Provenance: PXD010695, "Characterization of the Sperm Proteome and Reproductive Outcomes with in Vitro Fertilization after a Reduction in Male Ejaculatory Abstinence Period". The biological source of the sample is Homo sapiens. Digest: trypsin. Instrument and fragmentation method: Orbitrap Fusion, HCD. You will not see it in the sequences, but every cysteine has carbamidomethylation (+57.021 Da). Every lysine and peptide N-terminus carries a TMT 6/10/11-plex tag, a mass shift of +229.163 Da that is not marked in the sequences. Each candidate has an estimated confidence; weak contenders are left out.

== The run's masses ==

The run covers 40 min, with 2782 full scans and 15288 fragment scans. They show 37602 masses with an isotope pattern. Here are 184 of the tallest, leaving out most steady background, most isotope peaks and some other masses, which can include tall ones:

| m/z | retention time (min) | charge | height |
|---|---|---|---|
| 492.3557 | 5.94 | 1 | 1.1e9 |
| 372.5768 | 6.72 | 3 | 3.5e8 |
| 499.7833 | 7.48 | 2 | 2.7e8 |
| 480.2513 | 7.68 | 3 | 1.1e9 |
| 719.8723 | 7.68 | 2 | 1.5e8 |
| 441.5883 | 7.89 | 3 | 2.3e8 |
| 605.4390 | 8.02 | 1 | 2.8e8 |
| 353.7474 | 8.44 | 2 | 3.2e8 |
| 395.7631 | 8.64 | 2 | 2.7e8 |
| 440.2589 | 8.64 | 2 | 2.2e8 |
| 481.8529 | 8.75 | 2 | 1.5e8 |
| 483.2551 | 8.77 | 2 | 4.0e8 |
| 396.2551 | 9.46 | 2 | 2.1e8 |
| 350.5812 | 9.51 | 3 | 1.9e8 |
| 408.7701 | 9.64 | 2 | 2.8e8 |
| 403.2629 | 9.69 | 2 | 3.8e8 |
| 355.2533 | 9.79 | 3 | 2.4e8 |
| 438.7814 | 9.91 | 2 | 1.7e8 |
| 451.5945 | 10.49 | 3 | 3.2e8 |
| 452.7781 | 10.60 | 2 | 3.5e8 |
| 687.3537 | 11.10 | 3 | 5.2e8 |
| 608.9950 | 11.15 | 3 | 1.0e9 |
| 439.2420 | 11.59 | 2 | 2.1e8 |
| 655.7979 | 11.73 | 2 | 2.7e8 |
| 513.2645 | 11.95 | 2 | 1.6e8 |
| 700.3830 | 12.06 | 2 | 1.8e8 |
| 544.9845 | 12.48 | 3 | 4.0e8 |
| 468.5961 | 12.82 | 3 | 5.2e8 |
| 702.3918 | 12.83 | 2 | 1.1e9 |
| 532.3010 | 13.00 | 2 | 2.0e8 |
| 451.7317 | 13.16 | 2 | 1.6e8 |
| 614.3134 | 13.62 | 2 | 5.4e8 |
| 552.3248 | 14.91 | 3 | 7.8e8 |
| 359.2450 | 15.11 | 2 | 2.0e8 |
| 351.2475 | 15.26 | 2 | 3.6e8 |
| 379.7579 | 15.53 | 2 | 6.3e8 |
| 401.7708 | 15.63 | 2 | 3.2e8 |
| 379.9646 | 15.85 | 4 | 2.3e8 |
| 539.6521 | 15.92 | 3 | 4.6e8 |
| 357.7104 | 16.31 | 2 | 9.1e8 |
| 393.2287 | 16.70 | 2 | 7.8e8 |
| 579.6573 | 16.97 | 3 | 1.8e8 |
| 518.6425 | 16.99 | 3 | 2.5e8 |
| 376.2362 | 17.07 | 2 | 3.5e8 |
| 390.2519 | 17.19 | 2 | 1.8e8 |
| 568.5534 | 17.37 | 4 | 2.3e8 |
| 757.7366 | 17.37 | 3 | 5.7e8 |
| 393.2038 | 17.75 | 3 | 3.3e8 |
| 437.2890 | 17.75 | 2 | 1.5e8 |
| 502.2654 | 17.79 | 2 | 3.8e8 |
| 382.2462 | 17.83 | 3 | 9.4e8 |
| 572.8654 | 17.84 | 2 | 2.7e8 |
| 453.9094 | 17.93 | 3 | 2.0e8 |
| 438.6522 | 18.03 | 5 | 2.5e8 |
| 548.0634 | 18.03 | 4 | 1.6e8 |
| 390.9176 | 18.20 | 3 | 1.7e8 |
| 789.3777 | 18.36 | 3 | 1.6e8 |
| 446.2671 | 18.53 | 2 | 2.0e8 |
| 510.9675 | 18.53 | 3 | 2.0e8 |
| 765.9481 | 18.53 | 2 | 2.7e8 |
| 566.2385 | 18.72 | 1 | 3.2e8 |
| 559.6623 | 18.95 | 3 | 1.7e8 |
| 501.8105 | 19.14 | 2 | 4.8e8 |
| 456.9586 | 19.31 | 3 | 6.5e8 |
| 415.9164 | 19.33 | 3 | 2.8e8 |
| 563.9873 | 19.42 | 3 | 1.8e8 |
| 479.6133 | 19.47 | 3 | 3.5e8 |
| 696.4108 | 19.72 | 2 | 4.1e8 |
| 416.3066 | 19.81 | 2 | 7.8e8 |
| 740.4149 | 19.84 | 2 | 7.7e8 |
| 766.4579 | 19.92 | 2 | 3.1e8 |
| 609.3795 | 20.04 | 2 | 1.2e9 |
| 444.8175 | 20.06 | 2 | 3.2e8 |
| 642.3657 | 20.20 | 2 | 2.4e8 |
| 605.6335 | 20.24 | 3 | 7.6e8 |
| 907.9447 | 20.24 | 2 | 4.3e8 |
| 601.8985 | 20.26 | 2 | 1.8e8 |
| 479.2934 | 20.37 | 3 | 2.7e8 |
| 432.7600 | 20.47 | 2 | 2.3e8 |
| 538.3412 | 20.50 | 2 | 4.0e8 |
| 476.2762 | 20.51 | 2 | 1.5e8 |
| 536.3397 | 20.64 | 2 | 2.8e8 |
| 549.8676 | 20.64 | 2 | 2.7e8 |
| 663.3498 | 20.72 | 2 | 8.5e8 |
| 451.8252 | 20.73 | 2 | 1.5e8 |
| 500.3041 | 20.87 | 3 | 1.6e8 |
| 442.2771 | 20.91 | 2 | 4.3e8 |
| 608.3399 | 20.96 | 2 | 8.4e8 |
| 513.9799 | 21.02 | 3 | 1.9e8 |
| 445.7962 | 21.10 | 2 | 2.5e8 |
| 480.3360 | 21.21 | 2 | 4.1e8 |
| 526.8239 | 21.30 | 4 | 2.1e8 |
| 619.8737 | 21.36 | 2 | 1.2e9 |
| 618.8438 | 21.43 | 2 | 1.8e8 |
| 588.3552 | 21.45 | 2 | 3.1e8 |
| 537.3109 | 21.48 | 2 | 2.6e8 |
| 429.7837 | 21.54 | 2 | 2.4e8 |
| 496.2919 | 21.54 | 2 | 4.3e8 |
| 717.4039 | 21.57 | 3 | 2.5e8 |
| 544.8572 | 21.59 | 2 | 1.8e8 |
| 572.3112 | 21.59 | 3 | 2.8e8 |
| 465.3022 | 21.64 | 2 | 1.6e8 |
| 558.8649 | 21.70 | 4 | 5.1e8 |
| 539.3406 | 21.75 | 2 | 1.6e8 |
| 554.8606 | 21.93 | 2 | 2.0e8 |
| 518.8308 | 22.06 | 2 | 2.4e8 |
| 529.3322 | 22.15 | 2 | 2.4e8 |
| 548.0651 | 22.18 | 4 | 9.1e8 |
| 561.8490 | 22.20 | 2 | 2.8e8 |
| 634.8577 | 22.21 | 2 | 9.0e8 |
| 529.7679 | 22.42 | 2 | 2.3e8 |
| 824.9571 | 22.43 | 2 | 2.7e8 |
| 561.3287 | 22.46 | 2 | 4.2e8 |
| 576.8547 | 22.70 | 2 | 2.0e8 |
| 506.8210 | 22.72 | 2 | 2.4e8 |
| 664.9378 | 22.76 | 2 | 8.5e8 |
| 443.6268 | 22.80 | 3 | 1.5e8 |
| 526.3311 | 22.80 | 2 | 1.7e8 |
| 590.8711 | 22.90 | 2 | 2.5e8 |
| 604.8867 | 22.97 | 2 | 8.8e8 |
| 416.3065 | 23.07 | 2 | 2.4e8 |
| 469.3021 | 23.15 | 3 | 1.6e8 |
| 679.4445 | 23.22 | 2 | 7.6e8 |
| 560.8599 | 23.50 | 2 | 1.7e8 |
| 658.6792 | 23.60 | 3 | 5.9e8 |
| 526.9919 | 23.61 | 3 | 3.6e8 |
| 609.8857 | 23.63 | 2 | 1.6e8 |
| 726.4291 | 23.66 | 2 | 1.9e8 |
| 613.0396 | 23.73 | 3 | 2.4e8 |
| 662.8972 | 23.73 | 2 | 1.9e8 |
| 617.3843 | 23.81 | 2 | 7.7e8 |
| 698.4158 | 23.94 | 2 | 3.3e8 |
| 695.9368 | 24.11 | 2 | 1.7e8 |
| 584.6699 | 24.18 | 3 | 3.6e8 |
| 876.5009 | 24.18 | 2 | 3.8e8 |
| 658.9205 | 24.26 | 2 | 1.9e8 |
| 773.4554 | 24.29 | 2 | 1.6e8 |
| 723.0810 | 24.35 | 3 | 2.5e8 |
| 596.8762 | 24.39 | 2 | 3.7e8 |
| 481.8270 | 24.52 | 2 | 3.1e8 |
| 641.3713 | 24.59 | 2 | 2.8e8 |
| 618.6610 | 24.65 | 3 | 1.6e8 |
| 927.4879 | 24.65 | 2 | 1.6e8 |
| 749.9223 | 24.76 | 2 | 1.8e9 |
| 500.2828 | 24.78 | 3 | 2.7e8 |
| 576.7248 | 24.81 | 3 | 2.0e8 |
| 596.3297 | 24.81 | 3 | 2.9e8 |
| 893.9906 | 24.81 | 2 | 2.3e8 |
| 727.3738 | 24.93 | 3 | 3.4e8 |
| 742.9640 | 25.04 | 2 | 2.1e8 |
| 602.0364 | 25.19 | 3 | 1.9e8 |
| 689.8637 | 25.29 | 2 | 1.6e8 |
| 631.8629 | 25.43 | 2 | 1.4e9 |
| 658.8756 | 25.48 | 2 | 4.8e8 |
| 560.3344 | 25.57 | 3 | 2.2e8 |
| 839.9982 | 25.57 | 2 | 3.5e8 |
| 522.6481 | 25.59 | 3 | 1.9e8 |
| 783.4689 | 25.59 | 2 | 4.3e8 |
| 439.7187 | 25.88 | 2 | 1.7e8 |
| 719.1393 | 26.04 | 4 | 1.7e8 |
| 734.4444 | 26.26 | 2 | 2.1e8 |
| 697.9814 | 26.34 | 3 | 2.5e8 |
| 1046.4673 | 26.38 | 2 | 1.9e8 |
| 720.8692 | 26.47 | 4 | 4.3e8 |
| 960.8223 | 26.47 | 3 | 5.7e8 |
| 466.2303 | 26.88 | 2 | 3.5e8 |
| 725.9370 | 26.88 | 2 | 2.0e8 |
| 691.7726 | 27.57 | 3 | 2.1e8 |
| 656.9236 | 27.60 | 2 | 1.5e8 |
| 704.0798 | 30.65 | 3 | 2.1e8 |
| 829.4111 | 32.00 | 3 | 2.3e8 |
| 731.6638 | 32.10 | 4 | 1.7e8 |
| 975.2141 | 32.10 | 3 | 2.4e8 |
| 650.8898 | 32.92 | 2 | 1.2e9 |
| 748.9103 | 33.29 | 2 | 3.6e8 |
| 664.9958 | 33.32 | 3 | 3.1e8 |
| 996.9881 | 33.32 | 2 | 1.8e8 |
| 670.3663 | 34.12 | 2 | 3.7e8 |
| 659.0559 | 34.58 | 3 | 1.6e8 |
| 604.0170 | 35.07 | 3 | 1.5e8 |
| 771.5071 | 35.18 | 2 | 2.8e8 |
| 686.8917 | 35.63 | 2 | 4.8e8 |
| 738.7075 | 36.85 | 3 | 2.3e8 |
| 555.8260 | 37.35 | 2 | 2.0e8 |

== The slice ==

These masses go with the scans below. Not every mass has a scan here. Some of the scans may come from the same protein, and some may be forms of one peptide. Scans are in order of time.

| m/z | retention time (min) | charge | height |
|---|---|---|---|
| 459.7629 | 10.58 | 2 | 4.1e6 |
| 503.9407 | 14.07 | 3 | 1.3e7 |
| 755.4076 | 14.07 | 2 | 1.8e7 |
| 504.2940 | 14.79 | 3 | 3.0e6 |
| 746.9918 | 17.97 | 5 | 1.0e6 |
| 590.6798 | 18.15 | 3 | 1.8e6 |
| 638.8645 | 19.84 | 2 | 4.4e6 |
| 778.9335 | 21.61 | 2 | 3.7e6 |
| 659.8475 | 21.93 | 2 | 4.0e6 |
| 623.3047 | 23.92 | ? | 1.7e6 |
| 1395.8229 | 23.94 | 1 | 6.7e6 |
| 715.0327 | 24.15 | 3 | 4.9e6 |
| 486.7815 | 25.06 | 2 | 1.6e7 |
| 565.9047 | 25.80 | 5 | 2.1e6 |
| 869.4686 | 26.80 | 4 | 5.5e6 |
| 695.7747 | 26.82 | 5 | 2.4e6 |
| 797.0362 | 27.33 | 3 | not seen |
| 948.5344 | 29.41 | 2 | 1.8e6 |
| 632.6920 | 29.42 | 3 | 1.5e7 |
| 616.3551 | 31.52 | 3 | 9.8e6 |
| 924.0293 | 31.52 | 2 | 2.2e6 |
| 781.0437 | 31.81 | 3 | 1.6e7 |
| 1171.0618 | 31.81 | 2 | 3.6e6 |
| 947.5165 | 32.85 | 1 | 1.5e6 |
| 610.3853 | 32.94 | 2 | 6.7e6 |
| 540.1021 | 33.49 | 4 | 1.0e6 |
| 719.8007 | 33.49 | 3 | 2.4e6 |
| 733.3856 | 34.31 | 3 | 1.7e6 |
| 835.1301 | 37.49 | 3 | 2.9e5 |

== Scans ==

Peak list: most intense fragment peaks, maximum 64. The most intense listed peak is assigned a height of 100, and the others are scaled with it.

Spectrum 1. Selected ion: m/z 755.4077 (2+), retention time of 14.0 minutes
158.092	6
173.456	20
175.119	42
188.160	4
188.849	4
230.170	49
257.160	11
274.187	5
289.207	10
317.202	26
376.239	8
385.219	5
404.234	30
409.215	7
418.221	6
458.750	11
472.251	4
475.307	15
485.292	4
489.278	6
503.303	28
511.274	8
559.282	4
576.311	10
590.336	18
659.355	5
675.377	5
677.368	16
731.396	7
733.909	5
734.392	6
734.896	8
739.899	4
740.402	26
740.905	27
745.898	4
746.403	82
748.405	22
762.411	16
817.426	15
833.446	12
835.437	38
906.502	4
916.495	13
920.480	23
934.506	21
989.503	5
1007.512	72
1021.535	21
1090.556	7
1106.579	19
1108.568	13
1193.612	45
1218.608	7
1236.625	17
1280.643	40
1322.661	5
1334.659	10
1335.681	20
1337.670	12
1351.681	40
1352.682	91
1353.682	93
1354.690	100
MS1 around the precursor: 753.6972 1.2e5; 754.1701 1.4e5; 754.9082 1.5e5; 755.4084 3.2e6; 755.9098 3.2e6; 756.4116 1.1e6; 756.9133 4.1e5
Possible sequences:
1. SSVSSASVSSQVR - very high
Protein: Sperm acrosome developmental regulator (SPACDR, Q8IZ16)
Fragment assignments:
175.119	y1+
274.187	y2+
489.278	y4+
576.311	y5+
675.377	y6+
762.411	y7+
833.446	y8+
920.480	y9+
1007.512	y10+
1106.579	y11+
1193.612	y12+
317.202	b1+
404.234	b2+
503.303	b3+
590.336	b4+
677.368	b5+
748.405	b6+
835.437	b7+
934.506	b8+
1021.535	b9+
1108.568	b10+
1236.625	b11+
158.092	y1-NH3+
257.160	y2-NH3+
385.219	y3-NH3+
472.251	y4-NH3+
559.282	y5-NH3+
989.503	y10-H2O+
485.292	b3-H2O+
659.355	b5-H2O+
817.426	b7-H2O+
916.495	b8-H2O+
1090.556	b10-H2O+
1218.608	b11-H2O+
289.207	a1+
376.239	a2+
475.307	a3+
746.403	prec-H2O++
230.170	cleaved tag

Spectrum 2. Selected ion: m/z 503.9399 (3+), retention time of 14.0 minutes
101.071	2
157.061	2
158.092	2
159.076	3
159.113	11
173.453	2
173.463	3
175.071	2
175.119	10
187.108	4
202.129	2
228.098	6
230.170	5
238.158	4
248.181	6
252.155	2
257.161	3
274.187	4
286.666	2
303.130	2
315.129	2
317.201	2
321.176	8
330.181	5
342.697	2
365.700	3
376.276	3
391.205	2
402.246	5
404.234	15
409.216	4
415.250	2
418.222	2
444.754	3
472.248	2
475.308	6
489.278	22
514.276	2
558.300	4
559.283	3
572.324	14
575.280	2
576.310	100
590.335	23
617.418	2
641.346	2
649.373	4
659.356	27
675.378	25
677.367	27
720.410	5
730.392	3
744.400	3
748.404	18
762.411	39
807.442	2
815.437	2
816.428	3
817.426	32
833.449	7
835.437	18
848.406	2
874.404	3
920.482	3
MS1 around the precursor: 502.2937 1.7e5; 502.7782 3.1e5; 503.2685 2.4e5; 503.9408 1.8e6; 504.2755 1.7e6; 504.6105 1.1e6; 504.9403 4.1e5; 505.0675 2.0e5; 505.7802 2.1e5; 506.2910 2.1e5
Same neutral mass as scan 1, in a different charge state and at about the same time. The peaks in common include scan 1's y1+, y2+, y4+, y5+, y6+, y7+, y8+ and y9+.
Possible sequences:
1. SSVSSASVSSQVR - very high
Protein: Sperm acrosome developmental regulator (SPACDR, Q8IZ16)
Fragment assignments:
175.119	y1+
274.187	y2+
402.246	y3+
489.278	y4+
576.310	y5+
675.378	y6+
762.411	y7+
833.449	y8+
920.482	y9+
317.201	b1+
404.234	b2+
590.335	b4+
677.367	b5+
748.404	b6+
835.437	b7+
158.092	y1-NH3+
257.161	y2-NH3+
472.248	y4-NH3+
558.300	y5-H2O+
559.283	y5-NH3+
744.400	y7-H2O+
815.437	y8-H2O+
816.428	y8-NH3+
572.324	b4-H2O+
659.356	b5-H2O+
730.392	b6-H2O+
817.426	b7-H2O+
475.308	a3+
649.373	a5+
720.410	a6+
807.442	a7+
157.061	int SS-H2O
159.076	int SA
159.113	int SV-CO
175.071	int SS
187.108	int SV
303.130	int SSQ
101.071	Imm-Q
230.170	cleaved tag

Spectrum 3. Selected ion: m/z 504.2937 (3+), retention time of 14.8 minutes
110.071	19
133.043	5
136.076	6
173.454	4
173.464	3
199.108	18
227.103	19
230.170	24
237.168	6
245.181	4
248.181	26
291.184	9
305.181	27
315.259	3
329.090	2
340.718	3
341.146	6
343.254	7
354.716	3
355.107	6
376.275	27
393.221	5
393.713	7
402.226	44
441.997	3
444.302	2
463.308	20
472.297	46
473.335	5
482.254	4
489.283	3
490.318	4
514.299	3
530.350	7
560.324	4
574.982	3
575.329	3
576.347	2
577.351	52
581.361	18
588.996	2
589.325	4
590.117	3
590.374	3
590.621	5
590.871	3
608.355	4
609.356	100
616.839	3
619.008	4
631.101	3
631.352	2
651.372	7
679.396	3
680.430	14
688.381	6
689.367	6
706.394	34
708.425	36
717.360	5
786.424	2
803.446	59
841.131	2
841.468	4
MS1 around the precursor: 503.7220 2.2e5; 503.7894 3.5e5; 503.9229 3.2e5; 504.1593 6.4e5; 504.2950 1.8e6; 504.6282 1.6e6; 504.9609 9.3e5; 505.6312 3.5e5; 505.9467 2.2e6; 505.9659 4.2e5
Possible sequences:
1. IEHVPENSK - very high
Protein: Autophagy-related protein 2 homolog B (ATG2B, Q96BY7)
Fragment assignments:
376.275	y1+
463.308	y2+
577.351	y3+
706.394	y4+
803.446	y5+
402.226	y5++
343.254	b1+
472.297	b2+
609.356	b3+
305.181	b3++
708.425	b4+
354.716	b4++
560.324	y3-NH3+
688.381	y4-H2O+
689.367	y4-NH3+
786.424	y5-NH3+
393.221	y5-H2O++
393.713	y5-NH3++
315.259	a1+
444.302	a2+
581.361	a3+
680.430	a4+
199.108	int PE-CO
227.103	int PE
341.146	int PEN
110.071	Imm-H
230.170	cleaved tag

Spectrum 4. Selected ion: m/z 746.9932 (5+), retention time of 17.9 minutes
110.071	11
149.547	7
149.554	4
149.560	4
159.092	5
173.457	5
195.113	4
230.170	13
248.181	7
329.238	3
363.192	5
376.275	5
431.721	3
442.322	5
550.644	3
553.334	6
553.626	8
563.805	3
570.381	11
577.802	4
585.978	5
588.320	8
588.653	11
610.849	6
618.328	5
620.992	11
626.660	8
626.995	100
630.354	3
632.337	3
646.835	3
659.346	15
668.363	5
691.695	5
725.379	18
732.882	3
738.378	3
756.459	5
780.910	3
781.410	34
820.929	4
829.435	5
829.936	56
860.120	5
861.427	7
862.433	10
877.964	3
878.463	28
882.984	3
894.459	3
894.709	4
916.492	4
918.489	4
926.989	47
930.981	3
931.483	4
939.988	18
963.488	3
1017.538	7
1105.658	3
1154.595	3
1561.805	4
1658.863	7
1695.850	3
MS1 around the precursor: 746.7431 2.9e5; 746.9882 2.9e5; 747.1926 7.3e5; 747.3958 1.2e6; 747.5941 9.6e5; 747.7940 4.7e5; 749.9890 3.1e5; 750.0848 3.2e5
Possible sequences:
1. VIQWCTHHKDDPPPPEDDENKEK - very high
Protein: S-phase kinase-associated protein 1 (SKP1, P63208)
Fragment assignments:
376.275	y1+
1105.658	y5+
553.334	y5++
610.849	y6++
668.363	y7++
732.882	y8++
1561.805	y9+
781.410	y9++
1658.863	y10+
829.936	y10++
553.626	y10+++
878.463	y11++
585.978	y11+++
926.989	y12++
618.328	y12+++
329.238	b1+
442.322	b2+
570.381	b3+
756.459	b4+
916.492	b5+
1017.538	b6+
1154.595	b7+
577.802	b7++
588.653	b10+++
939.988	b11++
626.995	b11+++
659.346	b12+++
691.695	b13+++
820.929	y10-H2O++
930.981	b11-H2O++
931.483	b11-NH3++
195.113	int PP
588.320	int KDD
725.379	int HKDD
110.071	Imm-H
159.092	Imm-W
230.170	cleaved tag

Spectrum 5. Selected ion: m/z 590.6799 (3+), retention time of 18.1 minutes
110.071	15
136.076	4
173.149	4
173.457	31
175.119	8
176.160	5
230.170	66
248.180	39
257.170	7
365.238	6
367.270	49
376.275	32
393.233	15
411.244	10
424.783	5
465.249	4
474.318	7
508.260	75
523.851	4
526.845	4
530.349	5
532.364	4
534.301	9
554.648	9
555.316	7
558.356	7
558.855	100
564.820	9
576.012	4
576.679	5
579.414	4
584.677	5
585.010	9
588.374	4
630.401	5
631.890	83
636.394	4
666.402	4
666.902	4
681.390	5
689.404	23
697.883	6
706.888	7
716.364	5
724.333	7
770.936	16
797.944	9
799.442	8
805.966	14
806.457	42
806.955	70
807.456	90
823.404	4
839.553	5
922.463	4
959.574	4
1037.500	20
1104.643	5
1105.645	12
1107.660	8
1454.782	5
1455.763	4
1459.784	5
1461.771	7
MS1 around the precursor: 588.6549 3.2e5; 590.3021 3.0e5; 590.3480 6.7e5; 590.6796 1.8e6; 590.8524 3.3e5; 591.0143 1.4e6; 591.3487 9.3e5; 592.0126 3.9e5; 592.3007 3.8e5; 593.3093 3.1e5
Possible sequences:
1. YN[Deamidated]SEVVDKK - very high
Protein: Nardilysin (NRDC, O43847)
Fragment assignments:
376.275	y1+
367.270	y2++
424.783	y3++
474.318	y4++
523.851	y5++
588.374	y6++
631.890	y7++
689.404	y8++
393.233	b1+
508.260	b2+
724.333	b4+
823.404	b5+
922.463	b6+
1037.500	b7+
697.883	b8++
365.238	a1+
584.677	prec-H2O+++
585.010	prec-NH3+++
136.076	Imm-Y
230.170	cleaved tag

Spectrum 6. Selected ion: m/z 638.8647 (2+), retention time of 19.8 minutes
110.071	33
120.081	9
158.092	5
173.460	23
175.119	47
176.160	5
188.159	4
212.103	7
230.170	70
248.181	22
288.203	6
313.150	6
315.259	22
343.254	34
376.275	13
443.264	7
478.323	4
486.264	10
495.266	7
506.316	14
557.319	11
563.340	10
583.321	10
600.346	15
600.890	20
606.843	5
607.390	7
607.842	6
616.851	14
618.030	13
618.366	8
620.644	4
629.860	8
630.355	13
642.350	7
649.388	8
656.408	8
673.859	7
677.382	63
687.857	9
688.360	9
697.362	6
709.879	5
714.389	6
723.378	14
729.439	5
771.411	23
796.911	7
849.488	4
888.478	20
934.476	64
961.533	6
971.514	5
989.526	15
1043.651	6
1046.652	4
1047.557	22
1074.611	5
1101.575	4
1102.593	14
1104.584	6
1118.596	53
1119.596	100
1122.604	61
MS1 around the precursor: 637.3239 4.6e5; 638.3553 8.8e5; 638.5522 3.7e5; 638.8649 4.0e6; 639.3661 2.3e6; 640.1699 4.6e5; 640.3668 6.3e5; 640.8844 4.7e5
Possible sequences:
1. LYGNPNTLR - very high
Protein: Tubulin-specific chaperone C (TBCC, Q15814)
Fragment assignments:
175.119	y1+
288.203	y2+
600.346	y5+
714.389	y6+
771.411	y7+
934.476	y8+
343.254	b1+
506.316	b2+
563.340	b3+
677.382	b4+
888.478	b6+
989.526	b7+
158.092	y1-NH3+
486.264	y4-NH3+
583.321	y5-NH3+
697.362	y6-NH3+
971.514	b7-H2O+
315.259	a1+
478.323	a2+
649.388	a4+
961.533	a7+
629.860	prec-H2O++
630.355	prec-NH3++
313.150	int PNT
230.170	cleaved tag

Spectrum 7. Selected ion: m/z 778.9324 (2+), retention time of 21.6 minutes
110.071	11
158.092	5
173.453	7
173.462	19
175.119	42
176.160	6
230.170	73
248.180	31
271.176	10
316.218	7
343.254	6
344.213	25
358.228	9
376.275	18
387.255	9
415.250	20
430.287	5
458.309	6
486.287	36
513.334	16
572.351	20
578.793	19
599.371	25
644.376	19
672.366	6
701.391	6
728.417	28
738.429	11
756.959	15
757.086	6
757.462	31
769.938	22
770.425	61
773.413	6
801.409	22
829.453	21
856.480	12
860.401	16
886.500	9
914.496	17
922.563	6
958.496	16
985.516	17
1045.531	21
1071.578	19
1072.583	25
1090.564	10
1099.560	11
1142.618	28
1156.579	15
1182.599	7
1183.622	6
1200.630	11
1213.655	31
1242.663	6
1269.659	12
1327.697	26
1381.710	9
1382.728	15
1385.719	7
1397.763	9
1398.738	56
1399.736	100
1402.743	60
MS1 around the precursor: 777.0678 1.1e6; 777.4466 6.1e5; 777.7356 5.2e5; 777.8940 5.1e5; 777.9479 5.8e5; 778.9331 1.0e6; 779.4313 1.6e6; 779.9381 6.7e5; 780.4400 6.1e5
Possible sequences:
1. NAALEQENGLLR - very high
Protein: TSC22 domain family protein 4 (TSC22D4, Q9Y3Q8)
Fragment assignments:
175.119	y1+
458.309	y4+
572.351	y5+
701.391	y6+
829.453	y7+
958.496	y8+
1071.578	y9+
1142.618	y10+
1213.655	y11+
344.213	b1+
415.250	b2+
486.287	b3+
599.371	b4+
728.417	b5+
856.480	b6+
985.516	b7+
1099.560	b8+
1156.579	b9+
1269.659	b10+
158.092	y1-NH3+
271.176	y2-NH3+
316.218	a1+
387.255	a2+
770.425	prec-NH3++
230.170	cleaved tag
1072.583	y9+ 13C

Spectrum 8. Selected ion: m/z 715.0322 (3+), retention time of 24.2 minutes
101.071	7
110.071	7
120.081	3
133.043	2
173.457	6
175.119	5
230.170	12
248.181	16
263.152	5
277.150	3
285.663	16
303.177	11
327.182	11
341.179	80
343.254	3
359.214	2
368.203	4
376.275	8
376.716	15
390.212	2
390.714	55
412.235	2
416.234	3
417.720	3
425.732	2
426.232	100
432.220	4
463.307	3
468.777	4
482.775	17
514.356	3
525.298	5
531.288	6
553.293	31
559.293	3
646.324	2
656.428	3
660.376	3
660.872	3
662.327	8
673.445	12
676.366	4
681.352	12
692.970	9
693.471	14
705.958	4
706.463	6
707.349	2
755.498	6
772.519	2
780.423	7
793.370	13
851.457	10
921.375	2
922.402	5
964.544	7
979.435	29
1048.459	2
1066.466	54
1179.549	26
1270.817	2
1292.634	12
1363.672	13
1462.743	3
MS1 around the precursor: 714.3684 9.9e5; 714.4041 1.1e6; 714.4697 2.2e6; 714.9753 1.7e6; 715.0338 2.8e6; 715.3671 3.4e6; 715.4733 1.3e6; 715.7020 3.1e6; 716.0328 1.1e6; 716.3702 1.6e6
Possible sequences:
1. EGHQVALLSGEMMVEQR - very high
Protein: ATP-dependent RNA helicase DDX19A (DDX19A, Q9NUU7) (or a close relative)
Fragment assignments:
175.119	y1+
303.177	y2+
432.220	y3+
531.288	y4+
662.327	y5+
793.370	y6+
979.435	y8+
1066.466	y9+
1179.549	y10+
1292.634	y11+
1363.672	y12+
1462.743	y13+
359.214	b1+
416.234	b2+
553.293	b3+
277.150	b3++
681.352	b4+
341.179	b4++
780.423	b5+
390.714	b5++
851.457	b6+
426.232	b6++
964.544	b7+
482.775	b7++
1048.459	y9-H2O+
417.720	b6-NH3++
525.298	a3+
101.071	Imm-Q
110.071	Imm-H
230.170	cleaved tag

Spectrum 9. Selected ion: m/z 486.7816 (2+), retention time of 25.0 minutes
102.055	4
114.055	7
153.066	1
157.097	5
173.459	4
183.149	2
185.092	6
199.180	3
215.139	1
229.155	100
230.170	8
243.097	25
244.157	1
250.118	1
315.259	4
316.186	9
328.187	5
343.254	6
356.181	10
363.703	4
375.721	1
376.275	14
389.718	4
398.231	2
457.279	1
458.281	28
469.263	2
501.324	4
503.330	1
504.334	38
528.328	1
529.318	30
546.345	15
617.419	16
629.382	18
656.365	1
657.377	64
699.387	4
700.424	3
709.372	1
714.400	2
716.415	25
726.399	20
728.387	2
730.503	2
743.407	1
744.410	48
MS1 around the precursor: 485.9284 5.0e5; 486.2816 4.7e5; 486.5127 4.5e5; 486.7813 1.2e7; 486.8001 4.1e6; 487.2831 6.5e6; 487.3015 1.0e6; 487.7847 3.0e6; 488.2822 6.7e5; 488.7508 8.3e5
Possible sequences:
1. LDAQSPL - high
Protein: Sperm acrosome developmental regulator (SPACDR, Q8IZ16)
Fragment assignments:
229.155	y2+
316.186	y3+
343.254	b1+
458.281	b2+
529.318	b3+
657.377	b4+
744.410	b5+
726.399	b5-H2O+
315.259	a1+
501.324	a3+
629.382	a4+
716.415	a5+
157.097	int SP-CO
185.092	int SP
230.170	cleaved tag

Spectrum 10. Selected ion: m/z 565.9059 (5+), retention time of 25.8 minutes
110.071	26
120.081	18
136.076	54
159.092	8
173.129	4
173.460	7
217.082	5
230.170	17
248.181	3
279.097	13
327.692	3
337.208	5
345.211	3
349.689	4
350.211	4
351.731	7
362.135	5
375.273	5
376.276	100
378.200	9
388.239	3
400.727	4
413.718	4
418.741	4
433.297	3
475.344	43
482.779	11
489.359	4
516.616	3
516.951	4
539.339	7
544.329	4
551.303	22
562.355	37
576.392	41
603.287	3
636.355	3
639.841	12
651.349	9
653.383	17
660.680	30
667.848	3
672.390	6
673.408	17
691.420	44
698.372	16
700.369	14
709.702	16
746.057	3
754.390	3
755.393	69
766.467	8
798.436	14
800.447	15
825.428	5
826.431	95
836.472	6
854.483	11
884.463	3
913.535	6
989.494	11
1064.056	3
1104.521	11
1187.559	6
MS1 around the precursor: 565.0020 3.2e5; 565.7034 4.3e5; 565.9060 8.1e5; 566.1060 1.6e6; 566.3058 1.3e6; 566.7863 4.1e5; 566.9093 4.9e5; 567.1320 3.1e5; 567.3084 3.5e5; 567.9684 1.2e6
Possible sequences:
1. KDFDQADTFRPAEFHWK - high
Protein: Calsyntenin-2 (CLSTN2, Q9H4D0)
Fragment assignments:
376.276	y1+
562.355	y2+
350.211	y3++
516.616	y10+++
351.731	b2++
482.779	b4++
639.841	b7++
660.680	b13+++
1064.056	b14++
709.702	b14+++
755.393	b15+++
110.071	Imm-H
120.081	Imm-F
159.092	Imm-W
230.170	cleaved tag
516.951	y10+++ 13C

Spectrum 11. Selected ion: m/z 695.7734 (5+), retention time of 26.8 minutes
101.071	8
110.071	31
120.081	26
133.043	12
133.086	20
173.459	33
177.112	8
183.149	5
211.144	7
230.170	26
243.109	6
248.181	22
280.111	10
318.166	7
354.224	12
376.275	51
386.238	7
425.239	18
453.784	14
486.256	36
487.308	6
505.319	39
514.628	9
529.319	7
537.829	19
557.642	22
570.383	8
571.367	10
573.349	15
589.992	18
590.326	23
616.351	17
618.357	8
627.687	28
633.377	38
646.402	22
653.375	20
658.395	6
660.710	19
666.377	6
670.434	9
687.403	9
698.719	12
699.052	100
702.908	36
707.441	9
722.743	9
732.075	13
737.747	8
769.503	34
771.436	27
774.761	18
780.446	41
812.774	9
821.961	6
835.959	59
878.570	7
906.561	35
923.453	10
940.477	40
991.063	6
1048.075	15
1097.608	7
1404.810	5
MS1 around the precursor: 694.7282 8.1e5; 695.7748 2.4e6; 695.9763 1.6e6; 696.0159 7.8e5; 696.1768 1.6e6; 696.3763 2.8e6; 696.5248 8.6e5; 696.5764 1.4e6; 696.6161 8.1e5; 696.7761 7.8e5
Possible sequences:
1. CKPVNTFVHEPLVDVQNVCFQEK - very high
Protein: Ribonuclease pancreatic (RNASE1, P07998)
Fragment assignments:
376.275	y1+
505.319	y2+
633.377	y3+
780.446	y4+
940.477	y5+
529.319	b5++
653.375	b7++
1404.810	b8+
702.908	b8++
771.436	b9++
514.628	b9+++
835.959	b10++
557.642	b10+++
589.992	b11+++
627.687	b12+++
660.710	b13+++
1048.075	b14++
699.052	b14+++
1097.608	b15++
732.075	b15+++
774.761	b16+++
812.774	b17+++
487.308	y2-H2O+
616.351	y3-NH3+
923.453	y5-NH3+
183.149	int PL-CO
211.144	int PL
243.109	int QN
425.239	int PLVD
101.071	Imm-Q
110.071	Imm-H
120.081	Imm-F
133.043	Imm-C(cam)
230.170	cleaved tag
590.326	b11+++ 13C

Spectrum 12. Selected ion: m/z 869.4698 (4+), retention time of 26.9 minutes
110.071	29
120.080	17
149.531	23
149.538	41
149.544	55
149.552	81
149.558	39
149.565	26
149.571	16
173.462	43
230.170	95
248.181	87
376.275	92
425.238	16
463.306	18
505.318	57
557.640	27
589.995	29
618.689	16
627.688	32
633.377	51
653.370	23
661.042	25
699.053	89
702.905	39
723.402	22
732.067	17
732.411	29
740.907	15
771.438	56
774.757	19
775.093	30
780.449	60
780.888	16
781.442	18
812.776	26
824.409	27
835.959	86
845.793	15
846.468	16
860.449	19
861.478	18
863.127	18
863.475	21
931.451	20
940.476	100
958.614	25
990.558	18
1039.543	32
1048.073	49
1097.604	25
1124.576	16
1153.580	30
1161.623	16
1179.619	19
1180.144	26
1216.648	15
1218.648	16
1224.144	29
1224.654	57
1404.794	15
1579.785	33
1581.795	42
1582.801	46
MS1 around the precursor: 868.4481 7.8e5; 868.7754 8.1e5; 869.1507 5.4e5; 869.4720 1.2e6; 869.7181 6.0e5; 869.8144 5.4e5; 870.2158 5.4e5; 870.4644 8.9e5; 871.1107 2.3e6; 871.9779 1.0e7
Same neutral mass as scan 11, in a different charge state and at about the same time. The peaks in common include that scan's b15+++, b16+++, b17+++, y1+, y2+, y3+, y4+ and y5+.
Possible sequences:
1. CKPVNTFVHEPLVDVQNVCFQEK - very high
Protein: Ribonuclease pancreatic (RNASE1, P07998)
Fragment assignments:
376.275	y1+
505.318	y2+
633.377	y3+
780.449	y4+
940.476	y5+
1039.543	y6+
1153.580	y7+
653.370	b7++
1404.794	b8+
702.905	b8++
771.438	b9++
835.959	b10++
557.640	b10+++
589.995	b11+++
627.688	b12+++
990.558	b13++
1048.073	b14++
699.053	b14+++
1097.604	b15++
732.067	b15+++
1161.623	b16++
774.757	b16+++
1218.648	b17++
812.776	b17+++
845.793	b18+++
425.238	int PLVD
110.071	Imm-H
120.080	Imm-F
230.170	cleaved tag
775.093	b16+++ 13C

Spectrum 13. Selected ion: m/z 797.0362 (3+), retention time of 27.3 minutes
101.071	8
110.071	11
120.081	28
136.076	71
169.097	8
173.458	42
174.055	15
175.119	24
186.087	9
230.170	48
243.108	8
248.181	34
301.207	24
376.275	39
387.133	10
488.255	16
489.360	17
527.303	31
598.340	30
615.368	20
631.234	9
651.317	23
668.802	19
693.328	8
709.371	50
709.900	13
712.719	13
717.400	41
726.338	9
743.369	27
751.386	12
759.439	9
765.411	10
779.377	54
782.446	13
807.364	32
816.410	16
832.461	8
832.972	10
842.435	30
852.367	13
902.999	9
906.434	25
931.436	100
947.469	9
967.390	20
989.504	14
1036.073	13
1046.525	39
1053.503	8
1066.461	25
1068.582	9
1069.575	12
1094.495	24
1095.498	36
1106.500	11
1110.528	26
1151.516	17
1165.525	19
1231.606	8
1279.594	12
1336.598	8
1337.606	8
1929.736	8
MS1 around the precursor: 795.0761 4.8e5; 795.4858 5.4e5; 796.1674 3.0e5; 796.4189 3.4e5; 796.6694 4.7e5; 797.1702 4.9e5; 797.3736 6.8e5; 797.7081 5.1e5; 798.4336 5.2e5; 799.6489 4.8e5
Possible sequences:
1. APEAW[Dioxidation]DYGQGFVNEEM[Oxidation]IR - high
Protein: NADH-cytochrome b5 reductase 3 (CYB5R3, P00387)
Fragment assignments:
175.119	y1+
693.328	y5+
807.364	y6+
906.434	y7+
1053.503	y8+
1110.528	y9+
301.207	b1+
527.303	b3+
598.340	b4+
816.410	b5+
931.436	b6+
1094.495	b7+
1151.516	b8+
1336.598	b10+
743.369	y6-CH4SO+
842.435	y7-CH4SO+
989.504	y8-CH4SO+
1046.525	y9-CH4SO+
1231.606	y11-CH4SO+
243.108	int GQG
631.234	int PEAW[Dioxidation]D
101.071	Imm-Q
120.081	Imm-F
136.076	Imm-Y
230.170	cleaved tag
1337.606	b10+ 13C

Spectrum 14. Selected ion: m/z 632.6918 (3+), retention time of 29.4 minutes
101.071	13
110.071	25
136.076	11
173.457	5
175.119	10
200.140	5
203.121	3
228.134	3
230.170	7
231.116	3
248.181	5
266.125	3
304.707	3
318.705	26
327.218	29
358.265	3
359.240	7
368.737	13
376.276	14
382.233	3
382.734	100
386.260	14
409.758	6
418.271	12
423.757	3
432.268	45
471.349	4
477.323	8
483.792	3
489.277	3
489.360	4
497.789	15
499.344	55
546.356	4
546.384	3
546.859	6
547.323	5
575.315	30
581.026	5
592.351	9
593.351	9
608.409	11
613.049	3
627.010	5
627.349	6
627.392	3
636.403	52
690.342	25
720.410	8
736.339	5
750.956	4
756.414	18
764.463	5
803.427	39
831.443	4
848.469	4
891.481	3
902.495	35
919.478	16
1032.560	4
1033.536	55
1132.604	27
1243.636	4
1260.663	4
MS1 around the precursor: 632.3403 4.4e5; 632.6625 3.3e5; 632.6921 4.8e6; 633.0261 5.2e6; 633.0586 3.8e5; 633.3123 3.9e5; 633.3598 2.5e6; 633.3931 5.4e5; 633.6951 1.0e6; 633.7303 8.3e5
Possible sequences:
1. GVLHQVMVLDSEALR - very high
Protein: DnaJ homolog subfamily C member 11 (DNAJC11, Q9NVH1)
Fragment assignments:
175.119	y1+
359.240	y3+
575.315	y5+
690.342	y6+
803.427	y7+
902.495	y8+
1033.536	y9+
1132.604	y10+
1260.663	y11+
386.260	b2+
499.344	b3+
636.403	b4+
318.705	b4++
764.463	b5+
382.734	b5++
432.268	b6++
497.789	b7++
547.323	b8++
1243.636	y11-NH3+
423.757	b6-NH3++
489.277	b7-NH3++
358.265	a2+
471.349	a3+
608.409	a4+
627.010	prec-NH3+++
200.140	int QV-CO
203.121	int VM-CO
228.134	int QV
231.116	int VM
266.125	int HQ
101.071	Imm-Q
110.071	Imm-H
230.170	cleaved tag
627.349	prec-NH3+++ 13C

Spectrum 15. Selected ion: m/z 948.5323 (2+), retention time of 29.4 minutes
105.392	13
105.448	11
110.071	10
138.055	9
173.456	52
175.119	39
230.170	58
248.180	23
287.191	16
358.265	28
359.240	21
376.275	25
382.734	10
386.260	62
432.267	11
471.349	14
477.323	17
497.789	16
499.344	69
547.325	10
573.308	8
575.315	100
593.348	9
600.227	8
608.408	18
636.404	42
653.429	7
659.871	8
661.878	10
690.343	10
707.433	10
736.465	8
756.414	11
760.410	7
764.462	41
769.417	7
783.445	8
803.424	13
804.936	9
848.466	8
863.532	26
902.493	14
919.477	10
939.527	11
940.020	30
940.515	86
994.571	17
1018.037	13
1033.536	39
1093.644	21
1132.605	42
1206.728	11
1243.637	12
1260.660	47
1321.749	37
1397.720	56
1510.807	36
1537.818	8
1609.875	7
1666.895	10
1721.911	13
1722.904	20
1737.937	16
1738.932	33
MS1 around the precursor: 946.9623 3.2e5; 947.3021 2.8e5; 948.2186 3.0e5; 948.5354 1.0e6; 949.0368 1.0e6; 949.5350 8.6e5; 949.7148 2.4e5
Same neutral mass as scan 14, in a different charge state and at about the same time. Shared peaks include scan 14's y3+, y5+, y6+, y7+, y8+, y9+, y10+ and y11+.
Possible sequences:
1. GVLHQVMVLDSEALR - very high
Protein: DnaJ homolog subfamily C member 11 (DNAJC11, Q9NVH1)
Fragment assignments:
175.119	y1+
359.240	y3+
575.315	y5+
690.343	y6+
803.424	y7+
902.493	y8+
1033.536	y9+
1132.605	y10+
1260.660	y11+
1397.720	y12+
1510.807	y13+
1609.875	y14+
287.191	b1+
386.260	b2+
499.344	b3+
636.404	b4+
764.462	b5+
863.532	b6+
994.571	b7+
497.789	b7++
1093.644	b8+
547.325	b8++
1206.728	b9+
1321.749	b10+
1537.818	b12+
769.417	b12++
804.936	b13++
1243.637	y11-NH3+
760.410	b12-H2O++
358.265	a2+
471.349	a3+
608.408	a4+
736.465	a5+
939.527	prec-H2O++
940.020	prec-NH3++
110.071	Imm-H
230.170	cleaved tag

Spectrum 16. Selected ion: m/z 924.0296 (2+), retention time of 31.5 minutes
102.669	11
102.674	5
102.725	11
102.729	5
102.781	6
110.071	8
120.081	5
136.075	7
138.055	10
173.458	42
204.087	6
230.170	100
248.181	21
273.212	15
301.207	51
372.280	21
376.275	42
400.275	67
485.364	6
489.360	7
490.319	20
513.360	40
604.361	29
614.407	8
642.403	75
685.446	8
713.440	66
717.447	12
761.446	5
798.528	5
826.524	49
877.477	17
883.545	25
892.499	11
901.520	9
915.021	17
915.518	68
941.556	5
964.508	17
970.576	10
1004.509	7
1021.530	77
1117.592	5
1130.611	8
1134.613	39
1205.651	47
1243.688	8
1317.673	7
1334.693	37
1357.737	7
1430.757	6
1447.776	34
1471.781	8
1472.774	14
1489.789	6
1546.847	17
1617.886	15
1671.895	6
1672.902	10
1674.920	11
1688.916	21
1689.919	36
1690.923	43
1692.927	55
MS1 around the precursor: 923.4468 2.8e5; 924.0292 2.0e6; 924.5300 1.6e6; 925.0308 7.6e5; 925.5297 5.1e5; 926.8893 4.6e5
Possible sequences:
1. AVLEALGSCLNNK - very high
Protein: Serine hydroxymethyltransferase, cytosolic (SHMT1, P34896)
Fragment assignments:
376.275	y1+
490.319	y2+
604.361	y3+
717.447	y4+
877.477	y5+
964.508	y6+
1021.530	y7+
1134.613	y8+
1205.651	y9+
1334.693	y10+
1447.776	y11+
1546.847	y12+
301.207	b1+
400.275	b2+
513.360	b3+
642.403	b4+
713.440	b5+
826.524	b6+
883.545	b7+
970.576	b8+
1130.611	b9+
1243.688	b10+
1357.737	b11+
1471.781	b12+
1004.509	y7-NH3+
1117.592	y8-NH3+
1317.673	y10-NH3+
1430.757	y11-NH3+
273.212	a1+
372.280	a2+
485.364	a3+
614.407	a4+
685.446	a5+
798.528	a6+
915.021	prec-H2O++
915.518	prec-NH3++
230.170	cleaved tag

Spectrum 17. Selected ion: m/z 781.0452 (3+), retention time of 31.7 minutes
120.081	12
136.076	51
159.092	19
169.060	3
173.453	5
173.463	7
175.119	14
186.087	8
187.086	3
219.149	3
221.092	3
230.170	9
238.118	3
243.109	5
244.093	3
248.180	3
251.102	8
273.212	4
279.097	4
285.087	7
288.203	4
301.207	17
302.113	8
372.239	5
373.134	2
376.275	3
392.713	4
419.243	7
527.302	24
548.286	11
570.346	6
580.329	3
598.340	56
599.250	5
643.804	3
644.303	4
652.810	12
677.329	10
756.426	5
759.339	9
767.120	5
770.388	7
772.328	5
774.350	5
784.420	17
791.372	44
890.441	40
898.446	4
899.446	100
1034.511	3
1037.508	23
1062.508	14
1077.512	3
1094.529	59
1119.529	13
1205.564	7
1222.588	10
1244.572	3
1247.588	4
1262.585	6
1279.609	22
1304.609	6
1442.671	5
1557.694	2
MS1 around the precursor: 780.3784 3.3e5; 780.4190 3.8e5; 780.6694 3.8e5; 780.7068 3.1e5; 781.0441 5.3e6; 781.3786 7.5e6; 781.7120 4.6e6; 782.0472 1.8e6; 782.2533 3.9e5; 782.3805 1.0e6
Compared with scan 13, the neutral mass is about 47.97 Da lighter. Shared peaks include that scan's b1+, b3+, b4+ and y1+.
Possible sequences:
1. APEAWDYGQGFVNEEMIR - very high
Protein: NADH-cytochrome b5 reductase 3 (CYB5R3, P00387)
Fragment assignments:
175.119	y1+
288.203	y2+
419.243	y3+
548.286	y4+
677.329	y5+
791.372	y6+
890.441	y7+
1037.508	y8+
1094.529	y9+
1222.588	y10+
1279.609	y11+
1442.671	y12+
1557.694	y13+
301.207	b1+
527.302	b3+
598.340	b4+
784.420	b5+
899.446	b6+
1062.508	b7+
1119.529	b8+
1247.588	b9+
1304.609	b10+
774.350	y6-NH3+
1077.512	y9-NH3+
1205.564	y10-NH3+
1262.585	y11-NH3+
580.329	b4-H2O+
273.212	a1+
570.346	a4+
756.426	a5+
1034.511	a7+
186.087	int GQ
221.092	int YG
243.109	int GQG
244.093	int NE
251.102	int DY-CO
279.097	int DY
302.113	int WD
373.134	int NEE
599.250	int PEAWD
120.081	Imm-F
136.076	Imm-Y
159.092	Imm-W
230.170	cleaved tag

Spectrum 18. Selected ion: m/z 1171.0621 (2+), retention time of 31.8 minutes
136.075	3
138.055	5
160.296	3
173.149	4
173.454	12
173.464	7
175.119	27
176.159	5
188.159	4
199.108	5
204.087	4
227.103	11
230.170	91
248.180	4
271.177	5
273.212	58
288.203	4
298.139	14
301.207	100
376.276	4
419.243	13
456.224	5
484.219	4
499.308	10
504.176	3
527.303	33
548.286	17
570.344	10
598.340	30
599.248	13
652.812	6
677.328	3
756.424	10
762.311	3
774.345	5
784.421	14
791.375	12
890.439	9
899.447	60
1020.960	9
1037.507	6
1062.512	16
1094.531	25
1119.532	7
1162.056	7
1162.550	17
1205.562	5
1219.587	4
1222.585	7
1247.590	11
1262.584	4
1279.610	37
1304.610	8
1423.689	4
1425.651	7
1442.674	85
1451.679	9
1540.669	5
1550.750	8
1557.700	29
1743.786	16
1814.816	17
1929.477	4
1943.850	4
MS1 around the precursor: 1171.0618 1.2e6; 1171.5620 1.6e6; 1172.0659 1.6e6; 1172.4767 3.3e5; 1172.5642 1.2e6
Same neutral mass as scan 17, at another charge and at about the same time. The peaks in common include scan 17's y6+, y7+, y8+, y9+, y10+, y11+, y12+ and y13+.
Possible sequences:
1. APEAWDYGQGFVNEEMIR - very high
Protein: NADH-cytochrome b5 reductase 3 (CYB5R3, P00387)
Fragment assignments:
175.119	y1+
288.203	y2+
419.243	y3+
548.286	y4+
677.328	y5+
791.375	y6+
890.439	y7+
1037.507	y8+
1094.531	y9+
1222.585	y10+
1279.610	y11+
1442.674	y12+
1557.700	y13+
1743.786	y14+
1814.816	y15+
1943.850	y16+
1020.960	y17++
301.207	b1+
527.303	b3+
598.340	b4+
784.421	b5+
899.447	b6+
1062.512	b7+
1119.532	b8+
1247.590	b9+
1304.610	b10+
1451.679	b11+
1550.750	b12+
271.177	y2-NH3+
774.345	y6-NH3+
1205.562	y10-NH3+
1262.584	y11-NH3+
1425.651	y12-NH3+
1540.669	y13-NH3+
273.212	a1+
499.308	a3+
570.344	a4+
756.424	a5+
1219.587	a9+
1423.689	a11+
1162.056	prec-H2O++
1162.550	prec-NH3++
199.108	int PE-CO
227.103	int PE
298.139	int PEA
484.219	int PEAW
504.176	int NEEM
599.248	int PEAWD
762.311	int PEAWDY
136.075	Imm-Y
230.170	cleaved tag

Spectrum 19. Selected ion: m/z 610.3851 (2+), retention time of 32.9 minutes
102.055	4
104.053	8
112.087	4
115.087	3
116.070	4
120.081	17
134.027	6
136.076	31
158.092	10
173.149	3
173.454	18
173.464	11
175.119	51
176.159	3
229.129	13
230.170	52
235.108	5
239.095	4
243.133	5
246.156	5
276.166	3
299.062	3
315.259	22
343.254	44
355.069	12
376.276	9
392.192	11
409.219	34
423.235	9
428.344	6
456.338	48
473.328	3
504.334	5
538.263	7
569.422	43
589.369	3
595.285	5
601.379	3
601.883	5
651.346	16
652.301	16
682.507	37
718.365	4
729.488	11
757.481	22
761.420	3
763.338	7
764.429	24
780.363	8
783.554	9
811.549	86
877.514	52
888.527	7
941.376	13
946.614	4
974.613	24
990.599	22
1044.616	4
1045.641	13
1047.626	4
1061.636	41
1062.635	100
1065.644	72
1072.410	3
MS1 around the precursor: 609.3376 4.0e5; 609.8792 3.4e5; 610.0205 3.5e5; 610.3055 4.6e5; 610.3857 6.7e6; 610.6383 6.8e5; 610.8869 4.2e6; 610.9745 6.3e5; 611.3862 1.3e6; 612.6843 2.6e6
Possible sequences:
1. LLILEYAR - very high
Protein: Nardilysin (NRDC, O43847)
Fragment assignments:
175.119	y1+
246.156	y2+
409.219	y3+
538.263	y4+
651.346	y5+
764.429	y6+
877.514	y7+
343.254	b1+
456.338	b2+
569.422	b3+
682.507	b4+
811.549	b5+
974.613	b6+
1045.641	b7+
158.092	y1-NH3+
229.129	y2-NH3+
392.192	y3-NH3+
315.259	a1+
428.344	a2+
783.554	a5+
946.614	a6+
601.379	prec-H2O++
235.108	int YA
243.133	int LE
102.055	Imm-E
112.087	Imm-R-NH3
136.076	Imm-Y
230.170	cleaved tag

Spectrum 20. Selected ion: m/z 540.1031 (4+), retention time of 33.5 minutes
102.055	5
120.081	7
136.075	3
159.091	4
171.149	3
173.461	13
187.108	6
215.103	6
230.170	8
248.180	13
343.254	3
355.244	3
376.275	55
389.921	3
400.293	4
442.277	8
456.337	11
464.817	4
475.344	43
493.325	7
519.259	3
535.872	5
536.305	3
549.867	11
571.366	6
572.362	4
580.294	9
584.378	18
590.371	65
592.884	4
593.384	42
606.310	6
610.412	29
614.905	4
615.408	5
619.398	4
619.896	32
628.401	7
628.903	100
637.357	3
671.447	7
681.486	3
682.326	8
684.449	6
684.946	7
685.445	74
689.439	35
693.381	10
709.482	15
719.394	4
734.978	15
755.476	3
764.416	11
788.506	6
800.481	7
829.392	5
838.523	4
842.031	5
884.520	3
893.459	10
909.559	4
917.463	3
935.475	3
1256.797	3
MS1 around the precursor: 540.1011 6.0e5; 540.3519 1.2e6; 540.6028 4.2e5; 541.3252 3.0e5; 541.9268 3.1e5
Possible sequences:
1. KLVEGLSALVVDVK - very high
Protein: Thymidine phosphorylase (TYMP, P19971)
Fragment assignments:
376.275	y1+
475.344	y2+
590.371	y3+
689.439	y4+
788.506	y5+
400.293	b3++
464.817	b4++
493.325	b5++
549.867	b6++
593.384	b7++
1256.797	b8+
628.903	b8++
685.445	b9++
734.978	b10++
842.031	b12++
572.362	y3-H2O+
584.378	b7-H2O++
619.896	b8-H2O++
187.108	int VD-CO
215.103	int VD
102.055	Imm-E
230.170	cleaved tag

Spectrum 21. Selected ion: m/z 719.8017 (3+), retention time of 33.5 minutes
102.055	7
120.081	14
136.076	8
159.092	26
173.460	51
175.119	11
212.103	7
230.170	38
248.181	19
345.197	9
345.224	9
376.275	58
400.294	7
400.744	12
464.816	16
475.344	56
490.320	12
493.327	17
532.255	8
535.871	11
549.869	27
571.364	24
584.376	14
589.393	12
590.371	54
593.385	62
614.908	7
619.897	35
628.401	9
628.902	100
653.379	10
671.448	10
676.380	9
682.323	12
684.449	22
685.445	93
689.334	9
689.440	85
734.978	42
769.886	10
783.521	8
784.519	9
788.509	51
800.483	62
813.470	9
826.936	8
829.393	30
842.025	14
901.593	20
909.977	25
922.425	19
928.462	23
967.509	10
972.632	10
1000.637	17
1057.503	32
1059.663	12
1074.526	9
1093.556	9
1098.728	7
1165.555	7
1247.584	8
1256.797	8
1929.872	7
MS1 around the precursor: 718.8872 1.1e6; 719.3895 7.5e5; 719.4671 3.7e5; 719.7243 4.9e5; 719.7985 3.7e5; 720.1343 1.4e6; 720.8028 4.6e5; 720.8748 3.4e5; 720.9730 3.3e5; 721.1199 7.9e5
Same neutral mass as scan 20, at another charge and at about the same time. Shared peaks include scan 20's b9++, b10++, b12++, y1+, y2+, y3+, y4+ and y5+.
Possible sequences:
1. KLVEGLSALVVDVK - very high
Protein: Thymidine phosphorylase (TYMP, P19971)
Fragment assignments:
376.275	y1+
475.344	y2+
590.371	y3+
689.440	y4+
345.224	y4++
788.509	y5+
901.593	y6+
972.632	y7+
1059.663	y8+
400.294	b3++
464.816	b4++
493.327	b5++
1098.728	b6+
549.869	b6++
593.385	b7++
1256.797	b8+
628.902	b8++
685.445	b9++
734.978	b10++
784.519	b11++
842.025	b12++
584.376	b7-H2O++
619.897	b8-H2O++
102.055	Imm-E
230.170	cleaved tag

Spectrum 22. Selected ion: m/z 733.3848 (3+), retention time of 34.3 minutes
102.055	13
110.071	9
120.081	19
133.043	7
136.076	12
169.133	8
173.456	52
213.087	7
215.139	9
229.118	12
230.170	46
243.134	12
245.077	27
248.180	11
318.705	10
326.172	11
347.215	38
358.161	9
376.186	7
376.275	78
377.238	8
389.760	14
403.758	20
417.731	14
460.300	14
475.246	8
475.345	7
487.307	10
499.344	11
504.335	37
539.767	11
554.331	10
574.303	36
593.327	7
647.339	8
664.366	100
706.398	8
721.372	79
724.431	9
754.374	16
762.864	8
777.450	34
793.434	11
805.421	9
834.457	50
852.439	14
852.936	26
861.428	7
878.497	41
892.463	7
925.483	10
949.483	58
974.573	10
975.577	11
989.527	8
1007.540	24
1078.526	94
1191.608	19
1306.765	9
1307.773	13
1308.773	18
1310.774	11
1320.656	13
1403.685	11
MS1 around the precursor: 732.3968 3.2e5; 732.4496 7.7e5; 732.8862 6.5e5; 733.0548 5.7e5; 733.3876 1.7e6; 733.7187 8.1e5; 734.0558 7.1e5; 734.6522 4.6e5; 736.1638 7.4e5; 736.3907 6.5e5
Possible sequences:
1. GGTEFIDELETLCQK - very high
Protein: Serine hydroxymethyltransferase, cytosolic (SHMT1, P34896)
Fragment assignments:
376.275	y1+
504.335	y2+
664.366	y3+
777.450	y4+
878.497	y5+
1007.540	y6+
574.303	b4+
721.372	b5+
834.457	b6+
949.483	b7+
1078.526	b8+
1191.608	b9+
1320.656	b10+
487.307	y2-NH3+
647.339	y3-NH3+
989.527	y6-H2O+
1403.685	b11-H2O+
215.139	int TL
229.118	int ID
243.134	int EL
245.077	int DE
358.161	int IDE
376.186	int FID
102.055	Imm-E
120.081	Imm-F
133.043	Imm-C(cam)
230.170	cleaved tag

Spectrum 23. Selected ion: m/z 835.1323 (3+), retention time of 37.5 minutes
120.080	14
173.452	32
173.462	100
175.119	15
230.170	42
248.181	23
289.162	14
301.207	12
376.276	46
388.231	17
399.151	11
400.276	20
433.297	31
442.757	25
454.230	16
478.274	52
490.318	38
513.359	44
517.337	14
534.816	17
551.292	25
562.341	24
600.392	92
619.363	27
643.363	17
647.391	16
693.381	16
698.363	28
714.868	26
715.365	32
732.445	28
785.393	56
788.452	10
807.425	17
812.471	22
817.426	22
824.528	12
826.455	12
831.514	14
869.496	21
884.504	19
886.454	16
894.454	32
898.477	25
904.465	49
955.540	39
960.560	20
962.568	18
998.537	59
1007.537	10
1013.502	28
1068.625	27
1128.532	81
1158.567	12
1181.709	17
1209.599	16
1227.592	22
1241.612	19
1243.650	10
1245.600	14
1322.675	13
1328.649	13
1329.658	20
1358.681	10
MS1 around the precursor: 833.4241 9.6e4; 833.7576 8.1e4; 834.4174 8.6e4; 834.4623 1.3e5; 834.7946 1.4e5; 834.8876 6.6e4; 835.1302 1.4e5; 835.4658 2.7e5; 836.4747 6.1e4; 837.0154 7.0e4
Possible sequences:
1. LQN[Deamidated]GLQALLISDLSNMEGK - high
Protein: Nardilysin (NRDC, O43847)
Fragment assignments:
376.276	y1+
433.297	y2+
562.341	y3+
693.381	y4+
807.425	y5+
894.454	y6+
1007.537	y7+
1209.599	y9+
1322.675	y10+
643.363	b4+
884.504	b6+
955.540	b7+
1068.625	b8+
1181.709	b9+
230.170	cleaved tag

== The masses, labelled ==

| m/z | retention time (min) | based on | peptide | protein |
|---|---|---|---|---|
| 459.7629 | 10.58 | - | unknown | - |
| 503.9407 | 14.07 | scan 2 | SSVSSASVSSQVR | SPACDR |
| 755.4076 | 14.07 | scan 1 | SSVSSASVSSQVR | SPACDR |
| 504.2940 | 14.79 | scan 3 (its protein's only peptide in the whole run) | IEHVPENSK | ATG2B (rests on one peptide) |
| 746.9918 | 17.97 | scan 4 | VIQWCTHHKDDPPPPEDDENKEK | SKP1 |
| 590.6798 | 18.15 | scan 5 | YN[Deamidated]SEVVDKK | NRDC |
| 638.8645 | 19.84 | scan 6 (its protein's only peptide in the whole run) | LYGNPNTLR | TBCC (rests on one peptide) |
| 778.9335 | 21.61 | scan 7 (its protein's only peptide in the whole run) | NAALEQENGLLR | TSC22D4 (rests on one peptide) |
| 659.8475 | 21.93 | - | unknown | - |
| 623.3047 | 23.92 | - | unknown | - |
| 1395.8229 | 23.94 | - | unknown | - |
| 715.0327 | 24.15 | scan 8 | EGHQVALLSGEMMVEQR | DDX19A (or a close relative) |
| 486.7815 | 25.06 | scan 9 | LDAQSPL | SPACDR |
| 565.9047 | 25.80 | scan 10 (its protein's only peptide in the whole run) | KDFDQADTFRPAEFHWK | CLSTN2 (rests on one peptide) |
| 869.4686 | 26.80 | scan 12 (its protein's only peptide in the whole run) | CKPVNTFVHEPLVDVQNVCFQEK | RNASE1 (rests on one peptide) |
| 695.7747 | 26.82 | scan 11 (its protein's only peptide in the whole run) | CKPVNTFVHEPLVDVQNVCFQEK | RNASE1 (rests on one peptide) |
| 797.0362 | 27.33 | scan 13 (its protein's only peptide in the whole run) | APEAW[Dioxidation]DYGQGFVNEEM[Oxidation]IR | CYB5R3 (rests on one peptide) |
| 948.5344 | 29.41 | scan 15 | GVLHQVMVLDSEALR | DNAJC11 |
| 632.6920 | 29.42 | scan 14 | GVLHQVMVLDSEALR | DNAJC11 |
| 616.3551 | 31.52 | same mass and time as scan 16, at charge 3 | AVLEALGSCLNNK | SHMT1 |
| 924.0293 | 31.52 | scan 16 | AVLEALGSCLNNK | SHMT1 |
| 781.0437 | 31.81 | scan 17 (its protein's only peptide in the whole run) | APEAWDYGQGFVNEEMIR | CYB5R3 (rests on one peptide) |
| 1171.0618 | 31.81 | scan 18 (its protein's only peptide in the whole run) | APEAWDYGQGFVNEEMIR | CYB5R3 (rests on one peptide) |
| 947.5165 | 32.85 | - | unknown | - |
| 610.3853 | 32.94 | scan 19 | LLILEYAR | NRDC |
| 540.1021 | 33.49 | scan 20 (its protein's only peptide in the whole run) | KLVEGLSALVVDVK | TYMP (rests on one peptide) |
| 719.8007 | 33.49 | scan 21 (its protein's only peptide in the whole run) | KLVEGLSALVVDVK | TYMP (rests on one peptide) |
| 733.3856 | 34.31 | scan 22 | GGTEFIDELETLCQK | SHMT1 |
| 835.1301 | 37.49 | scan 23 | LQN[Deamidated]GLQALLISDLSNMEGK | NRDC |

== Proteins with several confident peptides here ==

- Scans 1, 2 and 9: 2 peptides of Sperm acrosome developmental regulator (SPACDR, Q8IZ16). These scans cover residues 130-142 and 200-206 of its 206 residues.
- Scans 5, 19 and 23: 3 peptides of Nardilysin (NRDC, O43847). These scans cover residues 118-136, 818-825 and 986-994 of its 1151 residues.
- Scans 16 and 22: 2 peptides of Serine hydroxymethyltransferase, cytosolic (SHMT1, P34896). These scans cover residues 60-72 and 84-98 of its 483 residues.